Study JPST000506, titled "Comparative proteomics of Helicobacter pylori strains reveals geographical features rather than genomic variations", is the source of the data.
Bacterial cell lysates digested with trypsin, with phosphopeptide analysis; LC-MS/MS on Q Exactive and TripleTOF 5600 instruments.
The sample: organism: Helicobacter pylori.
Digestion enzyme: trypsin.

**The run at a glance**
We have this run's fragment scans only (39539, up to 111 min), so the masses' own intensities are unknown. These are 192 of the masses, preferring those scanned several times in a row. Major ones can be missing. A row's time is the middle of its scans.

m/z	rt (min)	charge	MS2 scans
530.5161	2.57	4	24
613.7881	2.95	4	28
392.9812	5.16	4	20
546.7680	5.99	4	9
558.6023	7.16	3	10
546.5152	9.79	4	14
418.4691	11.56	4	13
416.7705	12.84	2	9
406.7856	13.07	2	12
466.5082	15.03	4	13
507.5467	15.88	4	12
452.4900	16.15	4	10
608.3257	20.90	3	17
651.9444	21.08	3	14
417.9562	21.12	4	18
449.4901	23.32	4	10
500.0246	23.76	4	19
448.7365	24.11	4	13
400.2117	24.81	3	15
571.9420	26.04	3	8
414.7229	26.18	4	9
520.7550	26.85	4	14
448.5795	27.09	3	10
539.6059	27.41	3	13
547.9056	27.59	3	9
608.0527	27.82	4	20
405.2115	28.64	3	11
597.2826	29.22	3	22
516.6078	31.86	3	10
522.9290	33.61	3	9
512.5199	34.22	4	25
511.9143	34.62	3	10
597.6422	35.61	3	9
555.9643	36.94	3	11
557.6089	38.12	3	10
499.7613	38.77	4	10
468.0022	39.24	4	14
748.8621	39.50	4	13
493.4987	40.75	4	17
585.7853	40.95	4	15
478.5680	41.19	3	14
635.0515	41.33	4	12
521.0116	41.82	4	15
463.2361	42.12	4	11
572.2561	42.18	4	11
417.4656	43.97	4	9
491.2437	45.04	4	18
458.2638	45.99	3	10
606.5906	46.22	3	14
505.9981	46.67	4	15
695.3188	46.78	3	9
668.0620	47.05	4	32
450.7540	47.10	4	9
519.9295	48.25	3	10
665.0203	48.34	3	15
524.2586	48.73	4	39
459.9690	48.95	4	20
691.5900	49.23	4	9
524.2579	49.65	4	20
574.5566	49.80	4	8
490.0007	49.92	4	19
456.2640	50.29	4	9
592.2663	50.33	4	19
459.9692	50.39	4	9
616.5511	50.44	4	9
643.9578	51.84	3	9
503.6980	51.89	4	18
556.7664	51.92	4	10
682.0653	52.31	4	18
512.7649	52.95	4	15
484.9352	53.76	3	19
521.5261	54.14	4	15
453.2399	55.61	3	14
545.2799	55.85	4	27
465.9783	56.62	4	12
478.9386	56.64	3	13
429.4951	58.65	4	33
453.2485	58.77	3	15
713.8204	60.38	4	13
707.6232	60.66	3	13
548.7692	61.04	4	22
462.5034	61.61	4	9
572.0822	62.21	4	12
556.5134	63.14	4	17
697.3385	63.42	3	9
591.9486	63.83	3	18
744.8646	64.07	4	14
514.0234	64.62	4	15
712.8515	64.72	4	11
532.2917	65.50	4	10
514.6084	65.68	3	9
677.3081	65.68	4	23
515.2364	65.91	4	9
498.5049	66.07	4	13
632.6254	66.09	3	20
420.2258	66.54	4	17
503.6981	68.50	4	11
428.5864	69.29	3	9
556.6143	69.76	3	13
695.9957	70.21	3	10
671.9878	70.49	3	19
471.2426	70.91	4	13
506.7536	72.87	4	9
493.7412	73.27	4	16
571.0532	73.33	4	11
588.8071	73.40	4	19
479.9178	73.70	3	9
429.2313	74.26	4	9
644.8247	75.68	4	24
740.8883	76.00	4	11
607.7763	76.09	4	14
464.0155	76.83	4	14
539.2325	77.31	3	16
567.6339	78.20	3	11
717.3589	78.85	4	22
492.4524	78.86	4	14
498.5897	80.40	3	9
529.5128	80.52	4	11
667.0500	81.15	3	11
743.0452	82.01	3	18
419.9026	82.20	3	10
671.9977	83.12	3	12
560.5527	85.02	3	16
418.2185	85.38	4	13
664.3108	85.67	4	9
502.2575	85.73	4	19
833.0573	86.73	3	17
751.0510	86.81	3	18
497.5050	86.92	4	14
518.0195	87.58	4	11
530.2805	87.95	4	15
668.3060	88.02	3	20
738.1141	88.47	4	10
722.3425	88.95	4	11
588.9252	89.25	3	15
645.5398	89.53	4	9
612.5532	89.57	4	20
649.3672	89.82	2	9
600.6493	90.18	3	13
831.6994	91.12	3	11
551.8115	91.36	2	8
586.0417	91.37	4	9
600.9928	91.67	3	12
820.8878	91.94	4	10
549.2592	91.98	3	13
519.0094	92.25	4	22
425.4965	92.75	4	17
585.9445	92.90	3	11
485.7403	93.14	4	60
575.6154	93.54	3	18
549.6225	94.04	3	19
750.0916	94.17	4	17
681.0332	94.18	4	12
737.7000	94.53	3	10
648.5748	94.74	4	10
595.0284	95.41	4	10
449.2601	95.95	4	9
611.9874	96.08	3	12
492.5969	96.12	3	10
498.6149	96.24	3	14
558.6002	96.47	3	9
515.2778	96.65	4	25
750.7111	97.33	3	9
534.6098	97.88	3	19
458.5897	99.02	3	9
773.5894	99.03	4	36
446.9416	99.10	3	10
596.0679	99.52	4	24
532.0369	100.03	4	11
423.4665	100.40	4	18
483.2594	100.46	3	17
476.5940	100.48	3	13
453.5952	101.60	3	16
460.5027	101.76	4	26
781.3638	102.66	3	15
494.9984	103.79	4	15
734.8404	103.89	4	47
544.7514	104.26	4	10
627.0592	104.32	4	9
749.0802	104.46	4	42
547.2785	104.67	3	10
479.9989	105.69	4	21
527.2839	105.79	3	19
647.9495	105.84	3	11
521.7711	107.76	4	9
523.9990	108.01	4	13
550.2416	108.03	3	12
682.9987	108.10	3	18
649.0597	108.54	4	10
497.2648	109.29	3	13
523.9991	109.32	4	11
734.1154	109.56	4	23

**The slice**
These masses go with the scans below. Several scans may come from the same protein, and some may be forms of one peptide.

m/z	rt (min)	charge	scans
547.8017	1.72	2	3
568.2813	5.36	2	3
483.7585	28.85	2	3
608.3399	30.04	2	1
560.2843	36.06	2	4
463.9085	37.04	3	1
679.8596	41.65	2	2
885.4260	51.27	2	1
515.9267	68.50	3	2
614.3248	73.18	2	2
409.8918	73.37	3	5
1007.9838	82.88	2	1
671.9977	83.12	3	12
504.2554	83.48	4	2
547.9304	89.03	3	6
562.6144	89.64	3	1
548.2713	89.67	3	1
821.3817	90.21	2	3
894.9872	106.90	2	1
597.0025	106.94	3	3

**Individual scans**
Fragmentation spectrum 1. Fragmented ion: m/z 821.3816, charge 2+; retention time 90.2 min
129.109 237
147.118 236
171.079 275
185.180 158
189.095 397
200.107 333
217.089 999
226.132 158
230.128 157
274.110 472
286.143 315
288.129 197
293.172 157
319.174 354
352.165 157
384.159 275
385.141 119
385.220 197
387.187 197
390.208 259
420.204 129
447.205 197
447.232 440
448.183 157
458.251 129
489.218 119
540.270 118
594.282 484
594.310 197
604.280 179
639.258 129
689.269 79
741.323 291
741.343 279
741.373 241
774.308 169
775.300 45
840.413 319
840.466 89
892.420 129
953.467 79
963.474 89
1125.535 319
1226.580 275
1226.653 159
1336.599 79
What each peak is: [(147.12, "y1 +K"), (390.21, "y4 +AGD"), (447.23, "y5 +G"), (594.28, "y6 +F"), (741.34, "y7 +F"), (840.41, "y8 +V"), (953.47, "y9 +I"), (1125.54, "y11 +GD"), (1226.58, "y12 +T"), (217.09, "b2 +TD"), (288.13, "b3 +A"), (689.27, "b7"), (1336.60, "y13-H2O"), (286.14, "int GDI"), (352.17, "int FFG"), (387.19, "int TGDI")]
Suggested sequence: TDAQTGDIVFFGAGDK
Conf.: high, 99%
From: a variant or close relative of Aspartate--tRNA(Asp/Asn) ligase (aspS, Q9ZLL9)

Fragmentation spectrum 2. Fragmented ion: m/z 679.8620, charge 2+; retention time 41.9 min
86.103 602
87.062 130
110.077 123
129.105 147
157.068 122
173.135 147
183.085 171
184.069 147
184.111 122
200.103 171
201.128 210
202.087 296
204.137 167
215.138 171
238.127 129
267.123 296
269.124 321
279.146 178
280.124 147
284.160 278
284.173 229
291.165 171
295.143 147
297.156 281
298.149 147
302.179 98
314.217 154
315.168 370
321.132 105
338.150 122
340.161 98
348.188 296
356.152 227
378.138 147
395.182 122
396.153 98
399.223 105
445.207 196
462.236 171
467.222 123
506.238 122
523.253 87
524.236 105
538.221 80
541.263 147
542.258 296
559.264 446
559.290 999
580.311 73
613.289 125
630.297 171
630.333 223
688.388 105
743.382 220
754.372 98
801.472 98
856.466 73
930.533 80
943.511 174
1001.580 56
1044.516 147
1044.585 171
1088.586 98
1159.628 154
What each peak is: [(204.14, "y2 +GK"), (291.17, "y3 +S"), (348.19, "y4 +G"), (462.24, "y5 +N"), (559.29, "y6 +P"), (630.33, "y7 +A"), (743.38, "y8 +L"), (856.47, "y9 +I"), (943.51, "y10 +S"), (1044.59, "y11 +T"), (202.09, "b2 +NS"), (315.17, "b3 +I"), (129.11, "y1-H2O"), (445.21, "y5-NH3"), (541.26, "y6-H2O"), (542.26, "y6-NH3"), (613.29, "y7-NH3"), (184.07, "b2-H2O"), (297.16, "b3-H2O"), (298.15, "b3-NH3"), (269.12, "int PNG"), (284.16, "int SIT-H2O"), (302.18, "int SIT"), (340.16, "int APNG")]
Suggested sequence: NSITSILAPNGSGK
Conf.: high, 99%
From: Probable iron chelatin transport ATP-binding protein HP_0888 (HP_0888, O05732) (or a close relative)

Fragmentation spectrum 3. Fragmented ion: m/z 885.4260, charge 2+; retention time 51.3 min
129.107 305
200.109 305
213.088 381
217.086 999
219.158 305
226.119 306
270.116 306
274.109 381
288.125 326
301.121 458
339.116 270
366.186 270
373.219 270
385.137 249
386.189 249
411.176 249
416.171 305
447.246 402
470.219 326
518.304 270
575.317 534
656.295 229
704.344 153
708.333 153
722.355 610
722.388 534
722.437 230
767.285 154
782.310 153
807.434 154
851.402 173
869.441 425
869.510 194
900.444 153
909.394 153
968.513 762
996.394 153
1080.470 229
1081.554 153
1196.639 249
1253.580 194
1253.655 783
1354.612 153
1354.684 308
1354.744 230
Relative to scan 1, the neutral mass is about 128.09 Da heavier. Recurring here: that scan's b2 and b3. Moved by the same mass: that scan's y4 to 518.30 (y5 here), y5 to 575.32 (y6 here), y6 to 722.39 (y7 here), y7 to 869.44 (y8 here), y8 to 968.51 (y9 here).
What each peak is: [(447.25, "y4"), (518.30, "y5 +A"), (575.32, "y6 +G"), (722.39, "y7 +F"), (869.44, "y8 +F"), (968.51, "y9 +V"), (1196.64, "y11 +DI"), (1253.66, "y12 +G"), (1354.68, "y13 +T"), (217.09, "b2 +TD"), (288.13, "b3 +A"), (416.17, "b4 +Q"), (373.22, "y3-NH3"), (270.12, "b3-H2O"), (274.11, "int TGD"), (301.12, "int GAGD")]
Suggested sequence: TDAQTGDIVFFGAGDKK
Conf.: high, 99%
From: a variant or close relative of Aspartate--tRNA(Asp/Asn) ligase (aspS, Q9ZLL9)

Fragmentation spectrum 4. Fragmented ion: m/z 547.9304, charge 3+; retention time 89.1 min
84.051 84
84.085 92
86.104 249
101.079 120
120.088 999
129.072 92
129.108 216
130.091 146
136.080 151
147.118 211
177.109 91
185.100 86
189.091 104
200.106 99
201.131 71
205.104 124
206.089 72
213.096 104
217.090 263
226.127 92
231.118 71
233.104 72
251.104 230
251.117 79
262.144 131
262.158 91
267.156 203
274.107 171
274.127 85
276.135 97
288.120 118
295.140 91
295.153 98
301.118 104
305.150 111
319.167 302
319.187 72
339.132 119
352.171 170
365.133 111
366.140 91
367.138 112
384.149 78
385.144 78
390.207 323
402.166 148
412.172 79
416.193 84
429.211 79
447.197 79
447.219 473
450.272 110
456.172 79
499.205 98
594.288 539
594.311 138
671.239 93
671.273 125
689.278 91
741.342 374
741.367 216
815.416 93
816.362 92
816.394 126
The same neutral mass as scan 1, in a different charge state. The peaks in common include scan 1's b2, b7, y1, y4 and y6.
What each peak is: [(147.12, "y1 +K"), (262.14, "y2 +D"), (319.17, "y3 +G"), (390.21, "y4 +A"), (447.22, "y5 +G"), (594.29, "y6 +F"), (741.37, "y7 +F"), (217.09, "b2 +TD"), (288.12, "b3 +A"), (416.19, "b4 +Q"), (689.28, "b7 +TGD"), (130.09, "y1-NH3"), (429.21, "y5-H2O"), (499.21, "b5-H2O"), (671.27, "b7-H2O"), (189.09, "a2"), (274.11, "int TGD"), (276.14, "int FGA"), (301.12, "int GAGD"), (352.17, "int FFG"), (402.17, "int QTGD")]
Suggested sequence: TDAQTGDIVFFGAGDK
Conf.: high, 99%
From: a variant or close relative of Aspartate--tRNA(Asp/Asn) ligase (aspS, Q9ZLL9)

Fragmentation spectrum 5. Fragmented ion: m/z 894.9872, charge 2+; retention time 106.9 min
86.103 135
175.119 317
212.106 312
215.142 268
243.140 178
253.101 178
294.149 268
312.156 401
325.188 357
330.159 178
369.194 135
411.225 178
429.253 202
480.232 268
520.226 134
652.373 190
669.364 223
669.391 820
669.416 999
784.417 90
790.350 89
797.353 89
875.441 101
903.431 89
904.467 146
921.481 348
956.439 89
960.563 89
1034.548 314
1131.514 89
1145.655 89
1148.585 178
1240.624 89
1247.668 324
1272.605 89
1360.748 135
What each peak is: [(175.12, "y1 +R"), (669.42, "y6"), (784.42, "y7 +D"), (921.48, "y8 +H"), (1034.55, "y9 +I"), (1148.59, "y10 +N"), (1247.67, "y11 +V"), (1360.75, "y12 +L"), (243.14, "b2 +EL"), (330.16, "b3 +S"), (652.37, "y6-NH3"), (903.43, "y8-H2O"), (904.47, "y8-NH3"), (312.16, "b3-H2O"), (411.23, "b4-H2O"), (215.14, "a2"), (325.19, "int PNL")]
Suggested sequence: ELSVLVNIHDPNLVAR
Conf.: high, 99%
From: Probable iron chelatin transport ATP-binding protein HP_0888 (HP_0888, O05732) (or a close relative)

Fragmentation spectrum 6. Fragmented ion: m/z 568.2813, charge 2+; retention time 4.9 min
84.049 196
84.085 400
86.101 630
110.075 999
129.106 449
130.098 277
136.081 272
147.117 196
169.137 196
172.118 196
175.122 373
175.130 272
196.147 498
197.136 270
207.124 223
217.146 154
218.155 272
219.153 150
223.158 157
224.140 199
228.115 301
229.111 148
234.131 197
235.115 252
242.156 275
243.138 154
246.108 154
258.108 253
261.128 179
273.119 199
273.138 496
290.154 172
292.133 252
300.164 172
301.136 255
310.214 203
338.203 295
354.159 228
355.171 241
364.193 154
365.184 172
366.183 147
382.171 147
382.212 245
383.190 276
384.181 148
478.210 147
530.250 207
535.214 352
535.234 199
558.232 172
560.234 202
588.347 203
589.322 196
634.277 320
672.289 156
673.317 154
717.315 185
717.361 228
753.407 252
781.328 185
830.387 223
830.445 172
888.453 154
What each peak is: [(175.12, "y1 +R"), (290.15, "y2 +D"), (478.21, "y4 +GM"), (535.23, "y5 +G"), (634.28, "y6 +V"), (781.33, "y7 +M[Oxidation]"), (242.16, "b2 +QL"), (273.12, "y2-NH3"), (382.17, "y7-H2O 2+"), (224.14, "b2-H2O"), (338.20, "b3-NH3")]
Suggested sequence: QLLM[Oxidation]VGGMDR
Conf.: high, 99%
From: Aspartate--tRNA(Asp/Asn) ligase (aspS, Q9ZLL9)

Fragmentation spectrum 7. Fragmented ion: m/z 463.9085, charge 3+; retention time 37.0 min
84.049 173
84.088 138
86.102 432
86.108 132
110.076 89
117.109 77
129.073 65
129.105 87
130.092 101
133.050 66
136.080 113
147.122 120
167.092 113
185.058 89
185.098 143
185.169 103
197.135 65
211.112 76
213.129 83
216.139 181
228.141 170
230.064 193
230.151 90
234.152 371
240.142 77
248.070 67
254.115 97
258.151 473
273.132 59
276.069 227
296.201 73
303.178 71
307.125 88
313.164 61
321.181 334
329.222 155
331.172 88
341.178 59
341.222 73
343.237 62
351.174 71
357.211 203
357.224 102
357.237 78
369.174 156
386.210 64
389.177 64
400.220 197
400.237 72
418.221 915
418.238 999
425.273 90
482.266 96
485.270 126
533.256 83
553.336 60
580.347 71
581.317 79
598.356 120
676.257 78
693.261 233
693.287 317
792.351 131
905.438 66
What each peak is: [(234.15, "y2 +SK"), (321.18, "y3 +S"), (418.24, "y4 +P"), (533.26, "y5 +D"), (693.29, "y6 +C[Carbamidomethyl]"), (792.35, "y7 +V"), (905.44, "y8 +L"), (258.15, "b3 +SGL"), (357.21, "b4 +V"), (485.27, "b5 +Q"), (598.36, "b6 +L"), (129.11, "y1-H2O"), (216.14, "y2-H2O"), (400.22, "y4-H2O"), (676.26, "y6-NH3"), (240.14, "b3-H2O"), (580.35, "b6-H2O"), (581.32, "b6-NH3"), (230.15, "a3"), (329.22, "a4"), (248.07, "int C[Carbamidomethyl]D-CO"), (276.07, "int C[Carbamidomethyl]D"), (341.22, "int LVQ")]
Suggested sequence: SGLVQLVC[Carbamidomethyl]DPSSK
Conf.: high, 99%
From: Aspartate--tRNA(Asp/Asn) ligase (aspS, Q9ZLL9)

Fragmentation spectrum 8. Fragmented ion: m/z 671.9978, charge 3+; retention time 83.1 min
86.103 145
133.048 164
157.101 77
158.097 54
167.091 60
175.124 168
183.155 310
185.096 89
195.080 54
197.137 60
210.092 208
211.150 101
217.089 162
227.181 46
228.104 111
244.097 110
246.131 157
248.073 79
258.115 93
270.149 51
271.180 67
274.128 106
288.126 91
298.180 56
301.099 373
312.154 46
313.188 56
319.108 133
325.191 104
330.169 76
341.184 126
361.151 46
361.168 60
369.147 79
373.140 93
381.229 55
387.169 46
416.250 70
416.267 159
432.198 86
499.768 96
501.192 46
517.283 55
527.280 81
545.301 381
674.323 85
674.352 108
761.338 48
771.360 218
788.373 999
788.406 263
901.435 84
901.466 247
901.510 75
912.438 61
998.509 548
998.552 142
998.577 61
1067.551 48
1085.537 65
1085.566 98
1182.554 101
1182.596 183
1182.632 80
What each peak is: [(175.12, "y1 +R"), (416.27, "y3 +QL"), (545.30, "y4 +E"), (674.35, "y5 +E"), (788.41, "y6 +N"), (901.47, "y7 +I"), (998.51, "y8 +P"), (499.77, "y8 2+"), (1085.57, "y9 +S"), (1182.60, "y10 +P"), (319.11, "b3 +ASC[Carbamidomethyl]"), (432.20, "b4 +L"), (761.34, "b7 +LTD"), (158.10, "y1-NH3"), (271.18, "y2-NH3"), (771.36, "y6-NH3"), (1067.55, "y9-H2O"), (301.10, "b3-H2O"), (527.28, "b5-H2O"), (298.18, "int SPI"), (312.15, "int LTD-H2O"), (325.19, "int PIN"), (330.17, "int LTD"), (361.15, "int SC[Carbamidomethyl]L"), (373.14, "int NEE"), (501.19, "int NEEQ")]
Suggested sequence: ASC[Carbamidomethyl]LLTDAPSPINEEQLR
Conf.: high, 99%
From: Aspartate--tRNA(Asp/Asn) ligase (aspS, Q9ZLL9)

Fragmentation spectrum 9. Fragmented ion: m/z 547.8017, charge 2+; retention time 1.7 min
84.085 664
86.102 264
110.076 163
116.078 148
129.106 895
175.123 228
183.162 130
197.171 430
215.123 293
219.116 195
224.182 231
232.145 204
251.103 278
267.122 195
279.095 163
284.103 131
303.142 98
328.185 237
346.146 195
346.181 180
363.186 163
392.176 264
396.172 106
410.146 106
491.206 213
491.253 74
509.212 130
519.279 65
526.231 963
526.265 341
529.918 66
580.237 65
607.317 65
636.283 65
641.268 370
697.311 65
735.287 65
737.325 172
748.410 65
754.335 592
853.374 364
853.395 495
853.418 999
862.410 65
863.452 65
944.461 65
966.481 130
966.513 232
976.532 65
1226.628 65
What each peak is: [(175.12, "y1 +R"), (232.15, "y2 +G"), (363.19, "y3 +M"), (526.23, "y4 +Y"), (641.27, "y5 +D"), (754.34, "y6 +L"), (853.42, "y7 +V"), (966.51, "y8 +I"), (863.45, "b7"), (346.15, "y3-NH3"), (509.21, "y4-NH3"), (737.33, "y6-NH3"), (224.18, "b2-H2O"), (328.19, "int VLD"), (392.18, "int LDY"), (491.25, "int VLDY")]
Suggested sequence: KIVLDYMGR
Conf.: high, 99%
From: Aspartate--tRNA(Asp/Asn) ligase (aspS, Q9ZLL9)

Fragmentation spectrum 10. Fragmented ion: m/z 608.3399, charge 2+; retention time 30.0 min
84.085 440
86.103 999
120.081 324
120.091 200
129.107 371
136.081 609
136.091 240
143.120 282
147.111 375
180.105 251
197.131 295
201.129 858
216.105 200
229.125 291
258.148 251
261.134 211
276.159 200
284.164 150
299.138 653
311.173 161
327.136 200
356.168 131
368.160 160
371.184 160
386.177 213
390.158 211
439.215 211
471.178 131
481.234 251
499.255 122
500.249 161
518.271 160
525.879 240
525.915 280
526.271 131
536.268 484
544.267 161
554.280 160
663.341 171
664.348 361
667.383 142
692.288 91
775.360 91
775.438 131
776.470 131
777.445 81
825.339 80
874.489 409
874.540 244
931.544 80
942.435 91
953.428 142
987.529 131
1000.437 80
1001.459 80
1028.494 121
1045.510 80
What each peak is: [(147.11, "y1 +K"), (276.16, "y2 +E"), (439.22, "y3 +Y"), (536.27, "y4 +P"), (664.35, "y5 +K"), (777.45, "y6 +L"), (874.49, "y7 +P"), (229.13, "b2 +DI"), (258.15, "y2-H2O"), (518.27, "y4-H2O"), (201.13, "a2"), (390.16, "int PYE")]
Suggested sequence: DILPLKPYEK
Conf.: high, 99%
From: Probable iron chelatin transport ATP-binding protein HP_0888 (HP_0888, O05732) (or a close relative)

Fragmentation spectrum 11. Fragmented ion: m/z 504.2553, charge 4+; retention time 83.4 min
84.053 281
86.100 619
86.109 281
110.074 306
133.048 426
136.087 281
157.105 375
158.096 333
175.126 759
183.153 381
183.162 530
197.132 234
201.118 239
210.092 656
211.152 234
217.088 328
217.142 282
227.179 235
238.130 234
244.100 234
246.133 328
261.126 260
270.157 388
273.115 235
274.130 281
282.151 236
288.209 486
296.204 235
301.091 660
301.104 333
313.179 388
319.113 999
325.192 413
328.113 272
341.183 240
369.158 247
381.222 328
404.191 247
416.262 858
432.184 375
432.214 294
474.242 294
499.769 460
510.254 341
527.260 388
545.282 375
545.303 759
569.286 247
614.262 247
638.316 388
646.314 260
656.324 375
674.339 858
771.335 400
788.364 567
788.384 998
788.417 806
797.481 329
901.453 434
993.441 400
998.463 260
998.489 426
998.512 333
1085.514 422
Same neutral mass as scan 8, at another charge and at about the same time. Shared peaks include that scan's b3, y1, y3, y4, y5, y7, y8 and y8 2+.
What each peak is: [(175.13, "y1 +R"), (288.21, "y2 +L"), (416.26, "y3 +Q"), (545.30, "y4 +E"), (674.34, "y5 +E"), (788.38, "y6 +N"), (901.45, "y7 +I"), (998.51, "y8 +P"), (499.77, "y8 2+"), (319.11, "b3 +ASC[Carbamidomethyl]"), (432.18, "b4 +L"), (545.28, "b5 +L"), (646.31, "b6 +T"), (157.11, "y1-H2O"), (158.10, "y1-NH3"), (136.09, "y2-NH3 2+"), (656.32, "y5-H2O"), (771.34, "y6-NH3"), (301.09, "b3-H2O"), (527.26, "b5-H2O"), (998.46, "b10-H2O"), (404.19, "a4"), (227.18, "int LL"), (325.19, "int PIN"), (474.24, "int SC[Carbamidomethyl]LL"), (638.32, "int PSPINE")]
Suggested sequence: ASC[Carbamidomethyl]LLTDAPSPINEEQLR
Conf.: fairly high, 95%
Lower-ranked matches: ASC[Carbamidomethyl]LLTNAPSPINEEQLR at M+1, very low, 5%
More than one peptide fits the precursor and some of the fragments.
From: Aspartate--tRNA(Asp/Asn) ligase (aspS, Q9ZLL9)

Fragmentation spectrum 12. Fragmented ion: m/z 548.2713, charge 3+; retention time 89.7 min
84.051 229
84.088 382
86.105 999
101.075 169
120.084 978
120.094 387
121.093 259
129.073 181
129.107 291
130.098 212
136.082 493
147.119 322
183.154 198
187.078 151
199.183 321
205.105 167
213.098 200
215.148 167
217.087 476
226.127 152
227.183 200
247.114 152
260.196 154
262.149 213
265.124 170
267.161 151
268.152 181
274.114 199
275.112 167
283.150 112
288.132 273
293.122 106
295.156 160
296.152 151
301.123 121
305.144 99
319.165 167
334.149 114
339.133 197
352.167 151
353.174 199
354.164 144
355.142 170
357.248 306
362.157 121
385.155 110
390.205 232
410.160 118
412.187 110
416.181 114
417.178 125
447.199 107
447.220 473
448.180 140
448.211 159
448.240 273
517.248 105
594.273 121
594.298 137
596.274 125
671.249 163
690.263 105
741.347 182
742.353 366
What each peak is: [(147.12, "y1 +K"), (262.15, "y2 +D"), (319.17, "y3 +G"), (390.21, "y4 +A"), (447.22, "y5 +G"), (594.30, "y6 +F"), (741.35, "y7 +F"), (217.09, "b2 +TD"), (288.13, "b3 +A"), (517.25, "b5 +KT"), (129.11, "y1-H2O"), (412.19, "y8-NH3 2+"), (120.08, "imm(F)"), (742.35, "y7 isotope")]
Suggested sequence: TDAKTGDIVFFGAGDK at M+1
Conf.: fairly high, 90%
From: a variant or close relative of Aspartate--tRNA(Asp/Asn) ligase (aspS, Q9ZLL9)

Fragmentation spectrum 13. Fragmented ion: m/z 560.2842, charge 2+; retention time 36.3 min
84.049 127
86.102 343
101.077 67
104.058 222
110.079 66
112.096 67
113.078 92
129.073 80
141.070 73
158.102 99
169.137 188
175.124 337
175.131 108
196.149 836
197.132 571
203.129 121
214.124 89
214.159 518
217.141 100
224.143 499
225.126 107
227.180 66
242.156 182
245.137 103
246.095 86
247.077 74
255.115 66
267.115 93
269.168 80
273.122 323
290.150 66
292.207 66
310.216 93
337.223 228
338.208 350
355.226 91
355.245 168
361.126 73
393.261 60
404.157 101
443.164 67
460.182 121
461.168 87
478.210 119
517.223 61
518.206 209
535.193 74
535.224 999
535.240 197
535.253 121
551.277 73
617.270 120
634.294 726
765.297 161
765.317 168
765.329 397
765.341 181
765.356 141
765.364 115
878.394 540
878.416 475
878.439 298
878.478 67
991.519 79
Relative to scan 6, this peptide measures about 15.99 Da lighter. The peaks in common include that scan's b2, y1, y2, y4 and y5. Shifted by that mass: scan 6's y7 to 765.34.
What each peak is: [(175.12, "y1 +R"), (290.15, "y2 +D"), (478.21, "y4 +GM"), (535.22, "y5 +G"), (634.29, "y6 +V"), (765.34, "y7 +M"), (878.42, "y8 +L"), (991.52, "y9 +L"), (242.16, "b2 +QL"), (355.23, "b3 +L"), (273.12, "y2-NH3"), (404.16, "y3-NH3"), (460.18, "y4-H2O"), (461.17, "y4-NH3"), (517.22, "y5-H2O"), (518.21, "y5-NH3"), (617.27, "y6-NH3"), (224.14, "b2-H2O"), (225.13, "b2-NH3"), (337.22, "b3-H2O"), (338.21, "b3-NH3"), (214.16, "a2"), (551.28, "parent-H2O 2+"), (214.12, "int VGG"), (217.14, "int LM-CO"), (227.18, "int LL"), (245.14, "int LM"), (246.10, "int GGM"), (247.08, "int MD")]
Suggested sequence: QLLMVGGMDR
Conf.: high, 99%
From: Aspartate--tRNA(Asp/Asn) ligase (aspS, Q9ZLL9)

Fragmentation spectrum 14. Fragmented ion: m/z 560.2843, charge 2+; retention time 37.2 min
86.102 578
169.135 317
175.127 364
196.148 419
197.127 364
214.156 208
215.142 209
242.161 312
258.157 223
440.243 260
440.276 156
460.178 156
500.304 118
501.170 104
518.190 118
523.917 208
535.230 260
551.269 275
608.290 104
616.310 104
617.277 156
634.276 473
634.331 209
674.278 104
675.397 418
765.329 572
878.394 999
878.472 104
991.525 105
Same precursor as scan 13. Shared peaks include that scan's y5, y7 and y9.
What each peak is: [(535.23, "y5"), (634.28, "y6 +V"), (765.33, "y7 +M"), (878.39, "y8 +L"), (991.53, "y9 +L"), (460.18, "y4-H2O"), (518.19, "y5-NH3"), (616.31, "y6-H2O"), (617.28, "y6-NH3"), (214.16, "a2"), (551.27, "parent-H2O 2+")]
Suggested sequence: QLLMVGGMDR
Conf.: high, 99%
From: Aspartate--tRNA(Asp/Asn) ligase (aspS, Q9ZLL9)

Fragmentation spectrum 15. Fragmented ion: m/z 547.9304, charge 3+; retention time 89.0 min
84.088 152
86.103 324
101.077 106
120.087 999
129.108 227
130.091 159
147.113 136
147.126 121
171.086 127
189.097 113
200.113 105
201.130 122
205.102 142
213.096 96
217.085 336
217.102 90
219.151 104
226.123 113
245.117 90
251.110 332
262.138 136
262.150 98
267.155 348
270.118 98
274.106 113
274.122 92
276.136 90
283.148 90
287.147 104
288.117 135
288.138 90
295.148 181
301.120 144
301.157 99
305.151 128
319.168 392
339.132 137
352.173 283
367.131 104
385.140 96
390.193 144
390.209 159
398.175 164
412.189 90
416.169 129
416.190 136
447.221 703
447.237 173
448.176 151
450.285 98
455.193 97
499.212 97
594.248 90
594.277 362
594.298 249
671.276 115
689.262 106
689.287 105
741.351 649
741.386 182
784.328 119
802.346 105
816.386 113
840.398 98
Same precursor as scan 4 and at about the same time. The peaks in common include scan 4's b3, b7, y1, y2, y3, y5, y6 and y7.
What each peak is: [(147.11, "y1 +K"), (262.14, "y2 +D"), (319.17, "y3 +G"), (390.19, "y4 +A"), (447.22, "y5 +G"), (594.30, "y6 +F"), (741.35, "y7 +F"), (840.40, "y8 +V"), (217.09, "b2 +TD"), (288.12, "b3 +A"), (416.17, "b4 +Q"), (689.26, "b7 +TGD"), (802.35, "b8 +I"), (130.09, "y1-NH3"), (245.12, "y2-NH3"), (301.16, "y3-H2O"), (412.19, "y8-NH3 2+"), (270.12, "b3-H2O"), (398.18, "b4-H2O"), (499.21, "b5-H2O"), (671.28, "b7-H2O"), (784.33, "b8-H2O"), (274.11, "int TGD"), (276.14, "int FGA")]
Suggested sequence: TDAQTGDIVFFGAGDK
Conf.: high, 99%
From: a variant or close relative of Aspartate--tRNA(Asp/Asn) ligase (aspS, Q9ZLL9)

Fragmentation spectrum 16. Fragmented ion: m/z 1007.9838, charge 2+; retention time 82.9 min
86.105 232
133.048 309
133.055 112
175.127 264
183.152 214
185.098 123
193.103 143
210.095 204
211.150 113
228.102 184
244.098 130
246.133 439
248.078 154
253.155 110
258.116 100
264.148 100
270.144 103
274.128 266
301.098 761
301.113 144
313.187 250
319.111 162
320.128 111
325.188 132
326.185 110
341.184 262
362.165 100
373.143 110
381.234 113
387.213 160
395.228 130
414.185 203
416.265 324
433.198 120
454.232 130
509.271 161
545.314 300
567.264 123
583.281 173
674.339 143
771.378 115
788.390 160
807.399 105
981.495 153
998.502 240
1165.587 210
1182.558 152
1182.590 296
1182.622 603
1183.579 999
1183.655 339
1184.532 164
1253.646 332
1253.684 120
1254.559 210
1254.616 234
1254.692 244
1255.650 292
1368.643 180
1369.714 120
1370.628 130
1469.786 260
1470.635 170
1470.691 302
What each peak is: [(416.27, "y3 +QLR"), (545.31, "y4 +E"), (674.34, "y5 +E"), (788.39, "y6 +N"), (998.50, "y8 +PI"), (1182.62, "y10 +PS"), (1253.65, "y11 +A"), (1368.64, "y12 +D"), (319.11, "b3 +ASC[Carbamidomethyl]"), (771.38, "y6-NH3"), (981.50, "y8-NH3"), (1165.59, "y10-NH3"), (583.28, "y10-NH3 2+"), (301.10, "b3-H2O"), (414.19, "b4-H2O"), (325.19, "int PIN"), (395.23, "int PSPI"), (454.23, "int PINE"), (509.27, "int PSPIN")]
Suggested sequence: ASC[Carbamidomethyl]LLTDAPSPINEEQLR at M+1
Conf.: medium, 65%
Lower-ranked matches: something unlisted, very low, 35%
From: Aspartate--tRNA(Asp/Asn) ligase (aspS, Q9ZLL9), if the peptide is right

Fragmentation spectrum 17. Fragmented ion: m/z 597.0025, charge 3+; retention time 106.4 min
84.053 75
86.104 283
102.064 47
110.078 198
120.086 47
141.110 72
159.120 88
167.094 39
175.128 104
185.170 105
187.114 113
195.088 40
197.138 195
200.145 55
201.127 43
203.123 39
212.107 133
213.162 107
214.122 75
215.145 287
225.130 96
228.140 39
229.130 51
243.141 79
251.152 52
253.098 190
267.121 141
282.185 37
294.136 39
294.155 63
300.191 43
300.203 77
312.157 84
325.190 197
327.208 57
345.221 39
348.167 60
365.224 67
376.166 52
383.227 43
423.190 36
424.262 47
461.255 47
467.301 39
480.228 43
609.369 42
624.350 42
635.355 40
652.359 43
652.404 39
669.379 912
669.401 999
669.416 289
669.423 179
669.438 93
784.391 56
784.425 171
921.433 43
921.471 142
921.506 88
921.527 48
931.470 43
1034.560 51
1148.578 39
Same neutral mass as scan 5, at another charge. The peaks in common include that scan's b2, y6, y7, y9 and y10.
What each peak is: [(345.22, "y3 +VAR"), (669.40, "y6 +PNL"), (784.43, "y7 +D"), (921.51, "y8 +H"), (461.26, "y8 2+"), (1034.56, "y9 +I"), (1148.58, "y10 +N"), (624.35, "y11 2+ +V"), (243.14, "b2 +EL"), (228.14, "y2-H2O"), (229.13, "y2-NH3"), (327.21, "y3-H2O"), (652.36, "y6-NH3"), (225.13, "b2-H2O"), (312.16, "b3-H2O"), (215.15, "a2"), (300.19, "int LSV"), (325.19, "int PNL")]
Suggested sequence: ELSVLVNIHDPNLVAR
Conf.: high, 99%
From: Probable iron chelatin transport ATP-binding protein HP_0888 (HP_0888, O05732) (or a close relative)

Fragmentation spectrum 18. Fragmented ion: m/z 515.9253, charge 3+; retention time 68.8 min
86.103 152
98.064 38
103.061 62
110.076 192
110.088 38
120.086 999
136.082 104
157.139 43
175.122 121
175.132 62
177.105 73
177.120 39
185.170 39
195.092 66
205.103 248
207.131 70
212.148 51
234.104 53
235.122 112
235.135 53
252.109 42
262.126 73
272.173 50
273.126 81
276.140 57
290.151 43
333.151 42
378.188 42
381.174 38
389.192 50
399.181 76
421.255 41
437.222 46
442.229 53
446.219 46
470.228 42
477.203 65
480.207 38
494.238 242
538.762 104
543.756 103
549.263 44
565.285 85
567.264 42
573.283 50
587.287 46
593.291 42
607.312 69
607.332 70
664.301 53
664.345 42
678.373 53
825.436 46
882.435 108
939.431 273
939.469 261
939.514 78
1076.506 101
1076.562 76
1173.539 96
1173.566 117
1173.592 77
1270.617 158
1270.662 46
What each peak is: [(175.12, "y1 +R"), (290.15, "y2 +D"), (437.22, "y3 +F"), (494.24, "y4 +G"), (607.33, "y5 +I"), (678.37, "y6 +A"), (825.44, "y7 +F"), (882.44, "y8 +G"), (939.47, "y9 +G"), (1076.51, "y10 +H"), (538.76, "y10 2+"), (1173.59, "y11 +P"), (587.29, "y11 2+"), (1270.62, "y12 +P"), (205.10, "b2 +FG"), (276.14, "b3 +A"), (470.23, "b5 +PP"), (607.31, "b6 +H"), (664.30, "b7 +G"), (939.43, "b10 +GFA"), (273.13, "y2-NH3"), (477.20, "y4-NH3"), (120.09, "a1"), (177.11, "a2"), (252.11, "int HGG"), (389.19, "int PPHG"), (399.18, "int HGGF"), (446.22, "int PPHGG"), (567.26, "int PHGGFA"), (593.29, "int PPHGGF")]
Suggested sequence: FGAPPHGGFAIGFDR
Conf.: high, 99%
From: Aspartate--tRNA(Asp/Asn) ligase (aspS, Q9ZLL9)

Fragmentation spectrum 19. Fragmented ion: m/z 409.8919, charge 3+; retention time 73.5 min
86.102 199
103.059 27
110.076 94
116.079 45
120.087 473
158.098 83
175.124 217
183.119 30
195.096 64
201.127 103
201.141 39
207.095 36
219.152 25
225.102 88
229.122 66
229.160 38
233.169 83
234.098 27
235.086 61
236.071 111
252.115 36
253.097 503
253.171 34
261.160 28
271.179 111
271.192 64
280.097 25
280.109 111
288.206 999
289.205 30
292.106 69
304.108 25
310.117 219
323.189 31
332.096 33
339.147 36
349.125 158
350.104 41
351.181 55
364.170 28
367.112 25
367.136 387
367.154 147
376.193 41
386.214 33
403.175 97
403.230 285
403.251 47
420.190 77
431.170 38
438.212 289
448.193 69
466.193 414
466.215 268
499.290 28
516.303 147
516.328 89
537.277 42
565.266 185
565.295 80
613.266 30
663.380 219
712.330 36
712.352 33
What each peak is: [(175.12, "y1 +R"), (288.21, "y2 +L"), (403.23, "y3 +D"), (516.30, "y4 +I"), (663.38, "y5 +F"), (253.10, "b2 +DH"), (310.12, "b3 +G"), (367.14, "b4 +G"), (466.22, "b5 +V"), (565.27, "b6 +V"), (712.35, "b7 +F"), (158.10, "y1-NH3"), (271.18, "y2-NH3"), (386.21, "y3-NH3"), (499.29, "y4-NH3"), (323.19, "y5-H2O 2+"), (235.09, "b2-H2O"), (292.11, "b3-H2O"), (349.13, "b4-H2O"), (448.19, "b5-H2O"), (225.10, "a2"), (339.15, "a4"), (438.21, "a5"), (537.28, "a6"), (201.13, "int ID-CO"), (229.12, "int ID"), (233.17, "int FI-CO"), (252.12, "int HGG"), (261.16, "int FI"), (351.18, "int HGGV"), (376.19, "int FID"), (289.21, "y2 isotope")]
Suggested sequence: DHGGVVFIDLR
Conf.: high, 99%
From: Aspartate--tRNA(Asp/Asn) ligase (aspS, Q9ZLL9)

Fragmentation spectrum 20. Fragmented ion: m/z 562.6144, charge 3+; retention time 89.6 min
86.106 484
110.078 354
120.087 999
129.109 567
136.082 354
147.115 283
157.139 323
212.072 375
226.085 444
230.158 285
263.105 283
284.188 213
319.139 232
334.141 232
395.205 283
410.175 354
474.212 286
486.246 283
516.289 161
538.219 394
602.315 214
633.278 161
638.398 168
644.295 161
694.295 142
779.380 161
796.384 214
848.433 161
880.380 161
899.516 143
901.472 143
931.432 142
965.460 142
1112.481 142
What each peak is: [(147.12, "y1 +K"), (538.22, "y4 +DEM[Oxidation]"), (779.38, "y6 +IK"), (965.46, "y8 +DA"), (602.32, "y5-CH4SO"), (901.47, "y8-CH4SO"), (474.21, "y8-H2O 2+"), (226.09, "b2-NH3")]
Suggested sequence: NQALFFDAIKDEM[Oxidation]K
Conf.: fairly high, 90%
From: Probable iron chelatin transport ATP-binding protein HP_0888 (HP_0888, O05732) (or a close relative)

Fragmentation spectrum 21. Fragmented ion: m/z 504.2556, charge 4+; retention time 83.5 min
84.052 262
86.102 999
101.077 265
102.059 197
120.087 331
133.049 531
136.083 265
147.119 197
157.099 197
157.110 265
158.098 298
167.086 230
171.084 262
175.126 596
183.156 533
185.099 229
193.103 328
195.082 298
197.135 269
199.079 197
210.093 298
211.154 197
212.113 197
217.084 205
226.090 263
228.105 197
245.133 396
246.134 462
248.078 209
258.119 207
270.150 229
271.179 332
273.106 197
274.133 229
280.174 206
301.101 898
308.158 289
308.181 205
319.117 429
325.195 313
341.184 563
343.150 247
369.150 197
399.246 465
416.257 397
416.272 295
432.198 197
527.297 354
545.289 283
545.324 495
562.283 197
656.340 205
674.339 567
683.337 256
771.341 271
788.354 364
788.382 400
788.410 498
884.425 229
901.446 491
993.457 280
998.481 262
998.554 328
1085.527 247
The same precursor as scan 11 and at about the same time. The peaks in common include that scan's b3, b5, y1, y3, y5, y6 and y7.
What each peak is: [(175.13, "y1 +R"), (416.26, "y3 +QL"), (674.34, "y5 +EE"), (788.38, "y6 +N"), (901.45, "y7 +I"), (998.55, "y8 +P"), (1085.53, "y9 +S"), (319.12, "b3 +ASC[Carbamidomethyl]"), (432.20, "b4 +L"), (545.29, "b5 +L"), (157.11, "y1-H2O"), (158.10, "y1-NH3"), (271.18, "y2-NH3"), (399.25, "y3-NH3"), (527.30, "y4-H2O"), (656.34, "y5-H2O"), (771.34, "y6-NH3"), (884.43, "y7-NH3"), (301.10, "b3-H2O"), (998.48, "b10-H2O")]
Suggested sequence: ASC[Carbamidomethyl]LLTDAPSPINEEQLR
Conf.: fairly high, 95%
Lower-ranked matches: ASC[Carbamidomethyl]LLTNAPSPINEEQLR at M+1, very low, 5%
More than one peptide fits the precursor and some of the fragments.
From: Aspartate--tRNA(Asp/Asn) ligase (aspS, Q9ZLL9)

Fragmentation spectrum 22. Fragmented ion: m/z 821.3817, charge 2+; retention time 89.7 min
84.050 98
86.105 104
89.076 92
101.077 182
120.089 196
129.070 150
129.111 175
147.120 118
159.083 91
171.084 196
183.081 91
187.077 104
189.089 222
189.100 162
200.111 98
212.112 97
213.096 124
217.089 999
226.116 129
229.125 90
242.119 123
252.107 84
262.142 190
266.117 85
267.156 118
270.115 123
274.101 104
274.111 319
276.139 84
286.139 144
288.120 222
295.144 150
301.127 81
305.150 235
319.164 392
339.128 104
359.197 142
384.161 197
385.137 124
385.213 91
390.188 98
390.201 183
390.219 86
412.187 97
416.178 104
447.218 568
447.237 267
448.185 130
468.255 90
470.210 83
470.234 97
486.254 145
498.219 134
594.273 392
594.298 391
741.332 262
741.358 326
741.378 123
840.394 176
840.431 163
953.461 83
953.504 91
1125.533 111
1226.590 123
The same precursor as scan 1. The peaks in common include that scan's b2, y4, y7, y8, y11 and y12.
What each peak is: [(262.14, "y2 +DK"), (319.16, "y3 +G"), (390.20, "y4 +A"), (447.22, "y5 +G"), (594.30, "y6 +F"), (741.36, "y7 +F"), (840.43, "y8 +V"), (953.50, "y9 +I"), (1125.53, "y11 +GD"), (1226.59, "y12 +T"), (217.09, "b2 +TD"), (288.12, "b3 +A"), (416.18, "b4 +Q"), (412.19, "y8-NH3 2+"), (468.26, "y9-H2O 2+"), (270.12, "b3-H2O"), (189.09, "a2"), (274.10, "int TGD"), (276.14, "int FGA"), (286.14, "int GDI"), (295.14, "int FF"), (385.21, "int GDIV")]
Suggested sequence: TDAQTGDIVFFGAGDK
Conf.: high, 99%
From: a variant or close relative of Aspartate--tRNA(Asp/Asn) ligase (aspS, Q9ZLL9)

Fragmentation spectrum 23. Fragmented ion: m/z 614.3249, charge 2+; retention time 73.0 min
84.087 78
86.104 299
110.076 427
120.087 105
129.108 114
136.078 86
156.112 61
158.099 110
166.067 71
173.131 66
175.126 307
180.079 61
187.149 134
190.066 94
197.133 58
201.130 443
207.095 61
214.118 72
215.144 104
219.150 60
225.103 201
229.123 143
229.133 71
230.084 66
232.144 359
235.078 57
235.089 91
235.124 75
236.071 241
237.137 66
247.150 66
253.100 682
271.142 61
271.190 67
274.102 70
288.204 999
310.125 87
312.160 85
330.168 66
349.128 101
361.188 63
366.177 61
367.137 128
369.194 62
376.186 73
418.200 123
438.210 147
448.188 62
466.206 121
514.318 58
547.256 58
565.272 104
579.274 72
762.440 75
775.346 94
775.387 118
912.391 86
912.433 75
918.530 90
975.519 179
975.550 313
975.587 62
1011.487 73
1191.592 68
The same neutral mass as scan 19, in a different charge state. The peaks in common include scan 19's b2, b3, b4, b5, b6, y1 and y2.
What each peak is: [(175.13, "y1 +R"), (288.20, "y2 +L"), (762.44, "y6"), (918.53, "y8 +GV"), (975.55, "y9 +G"), (253.10, "b2 +DH"), (310.13, "b3 +G"), (367.14, "b4 +G"), (466.21, "b5 +V"), (565.27, "b6 +V"), (235.08, "b2-H2O"), (349.13, "b4-H2O"), (448.19, "b5-H2O"), (547.26, "b6-H2O"), (225.10, "a2"), (438.21, "a5"), (214.12, "int GGV"), (376.19, "int FID")]
Suggested sequence: DHGGVVFIDLR
Conf.: high, 99%
From: Aspartate--tRNA(Asp/Asn) ligase (aspS, Q9ZLL9)
Another precursor seems to contribute: DLTINGVEIGTVNDVHKNDADGR, 4+, precursor 613.81. Ions: b2 229.12, y2 232.14, b3 330.17, y4 418.20, y8 912.43, y9 1011.49

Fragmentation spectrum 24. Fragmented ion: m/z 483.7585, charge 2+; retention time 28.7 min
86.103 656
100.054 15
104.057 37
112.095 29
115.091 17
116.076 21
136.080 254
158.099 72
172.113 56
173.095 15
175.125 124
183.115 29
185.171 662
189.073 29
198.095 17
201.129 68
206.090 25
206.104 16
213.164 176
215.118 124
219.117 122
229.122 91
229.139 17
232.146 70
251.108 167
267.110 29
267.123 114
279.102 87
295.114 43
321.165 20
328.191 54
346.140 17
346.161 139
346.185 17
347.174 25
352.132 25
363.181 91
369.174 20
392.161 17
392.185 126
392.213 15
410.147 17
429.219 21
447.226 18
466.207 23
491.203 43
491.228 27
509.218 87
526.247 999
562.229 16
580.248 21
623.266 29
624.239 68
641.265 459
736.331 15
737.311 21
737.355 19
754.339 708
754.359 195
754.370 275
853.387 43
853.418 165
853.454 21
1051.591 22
Relative to scan 9, the neutral mass is about 128.09 Da lighter. Recurring here: that scan's y1, y2, y3, y5 and y7.
What each peak is: [(175.13, "y1 +R"), (232.15, "y2 +G"), (363.18, "y3 +M"), (526.25, "y4 +Y"), (641.27, "y5 +D"), (754.36, "y6 +L"), (853.42, "y7 +V"), (213.16, "b2 +IV"), (215.12, "y2-NH3"), (346.16, "y3-NH3"), (509.22, "y4-NH3"), (623.27, "y5-H2O"), (624.24, "y5-NH3"), (736.33, "y6-H2O"), (737.31, "y6-NH3"), (369.17, "y6-NH3 2+"), (185.17, "a2"), (189.07, "int MG"), (229.12, "int LD"), (251.11, "int DY-CO"), (279.10, "int DY"), (295.11, "int YM"), (328.19, "int VLD"), (352.13, "int YMG"), (392.19, "int LDY")]
Suggested sequence: IVLDYMGR
Conf.: high, 99%
From: Aspartate--tRNA(Asp/Asn) ligase (aspS, Q9ZLL9)

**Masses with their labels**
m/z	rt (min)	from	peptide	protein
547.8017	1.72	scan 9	KIVLDYMGR	aspS
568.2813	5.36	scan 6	QLLM[Oxidation]VGGMDR	aspS
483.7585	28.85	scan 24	IVLDYMGR	aspS
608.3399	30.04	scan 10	DILPLKPYEK	HP_0888 (or a close relative)
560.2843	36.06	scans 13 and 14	QLLMVGGMDR	aspS
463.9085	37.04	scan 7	SGLVQLVC[Carbamidomethyl]DPSSK	aspS
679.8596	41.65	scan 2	NSITSILAPNGSGK	HP_0888 (or a close relative)
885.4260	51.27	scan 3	TDAQTGDIVFFGAGDKK	a variant or close relative of aspS
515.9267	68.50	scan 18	FGAPPHGGFAIGFDR	aspS
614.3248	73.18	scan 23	DHGGVVFIDLR	aspS
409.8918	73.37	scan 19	DHGGVVFIDLR	aspS
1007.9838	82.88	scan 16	ASC[Carbamidomethyl]LLTDAPSPINEEQLR at M+1 (uncertain)	aspS, if the peptide is right
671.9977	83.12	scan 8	ASC[Carbamidomethyl]LLTDAPSPINEEQLR	aspS
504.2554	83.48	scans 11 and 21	ASC[Carbamidomethyl]LLTDAPSPINEEQLR	aspS
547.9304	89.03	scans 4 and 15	TDAQTGDIVFFGAGDK	a variant or close relative of aspS
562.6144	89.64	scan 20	NQALFFDAIKDEM[Oxidation]K	HP_0888 (or a close relative)
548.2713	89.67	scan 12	TDAKTGDIVFFGAGDK at M+1	a variant or close relative of aspS
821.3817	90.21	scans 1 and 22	TDAQTGDIVFFGAGDK	a variant or close relative of aspS
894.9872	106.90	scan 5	ELSVLVNIHDPNLVAR	HP_0888 (or a close relative)
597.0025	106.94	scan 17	ELSVLVNIHDPNLVAR	HP_0888 (or a close relative)

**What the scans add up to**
- Scans 1, 3, 4, 6, 7, 8, 9, 11, 12, 13, 14, 15, 18, 19, 21, 22, 23 and 24: 10 peptides of Aspartate--tRNA(Asp/Asn) ligase (aspS, Q9ZLL9) or of its close relatives. Scan 16 may belong here too.
- Scans 2, 5, 10, 17 and 20: 4 peptides of Probable iron chelatin transport ATP-binding protein HP_0888 (HP_0888, O05732). These scans cover residues 28-41, 66-75, 174-187 and 190-205 of its 255 residues. Each could also come from a close relative.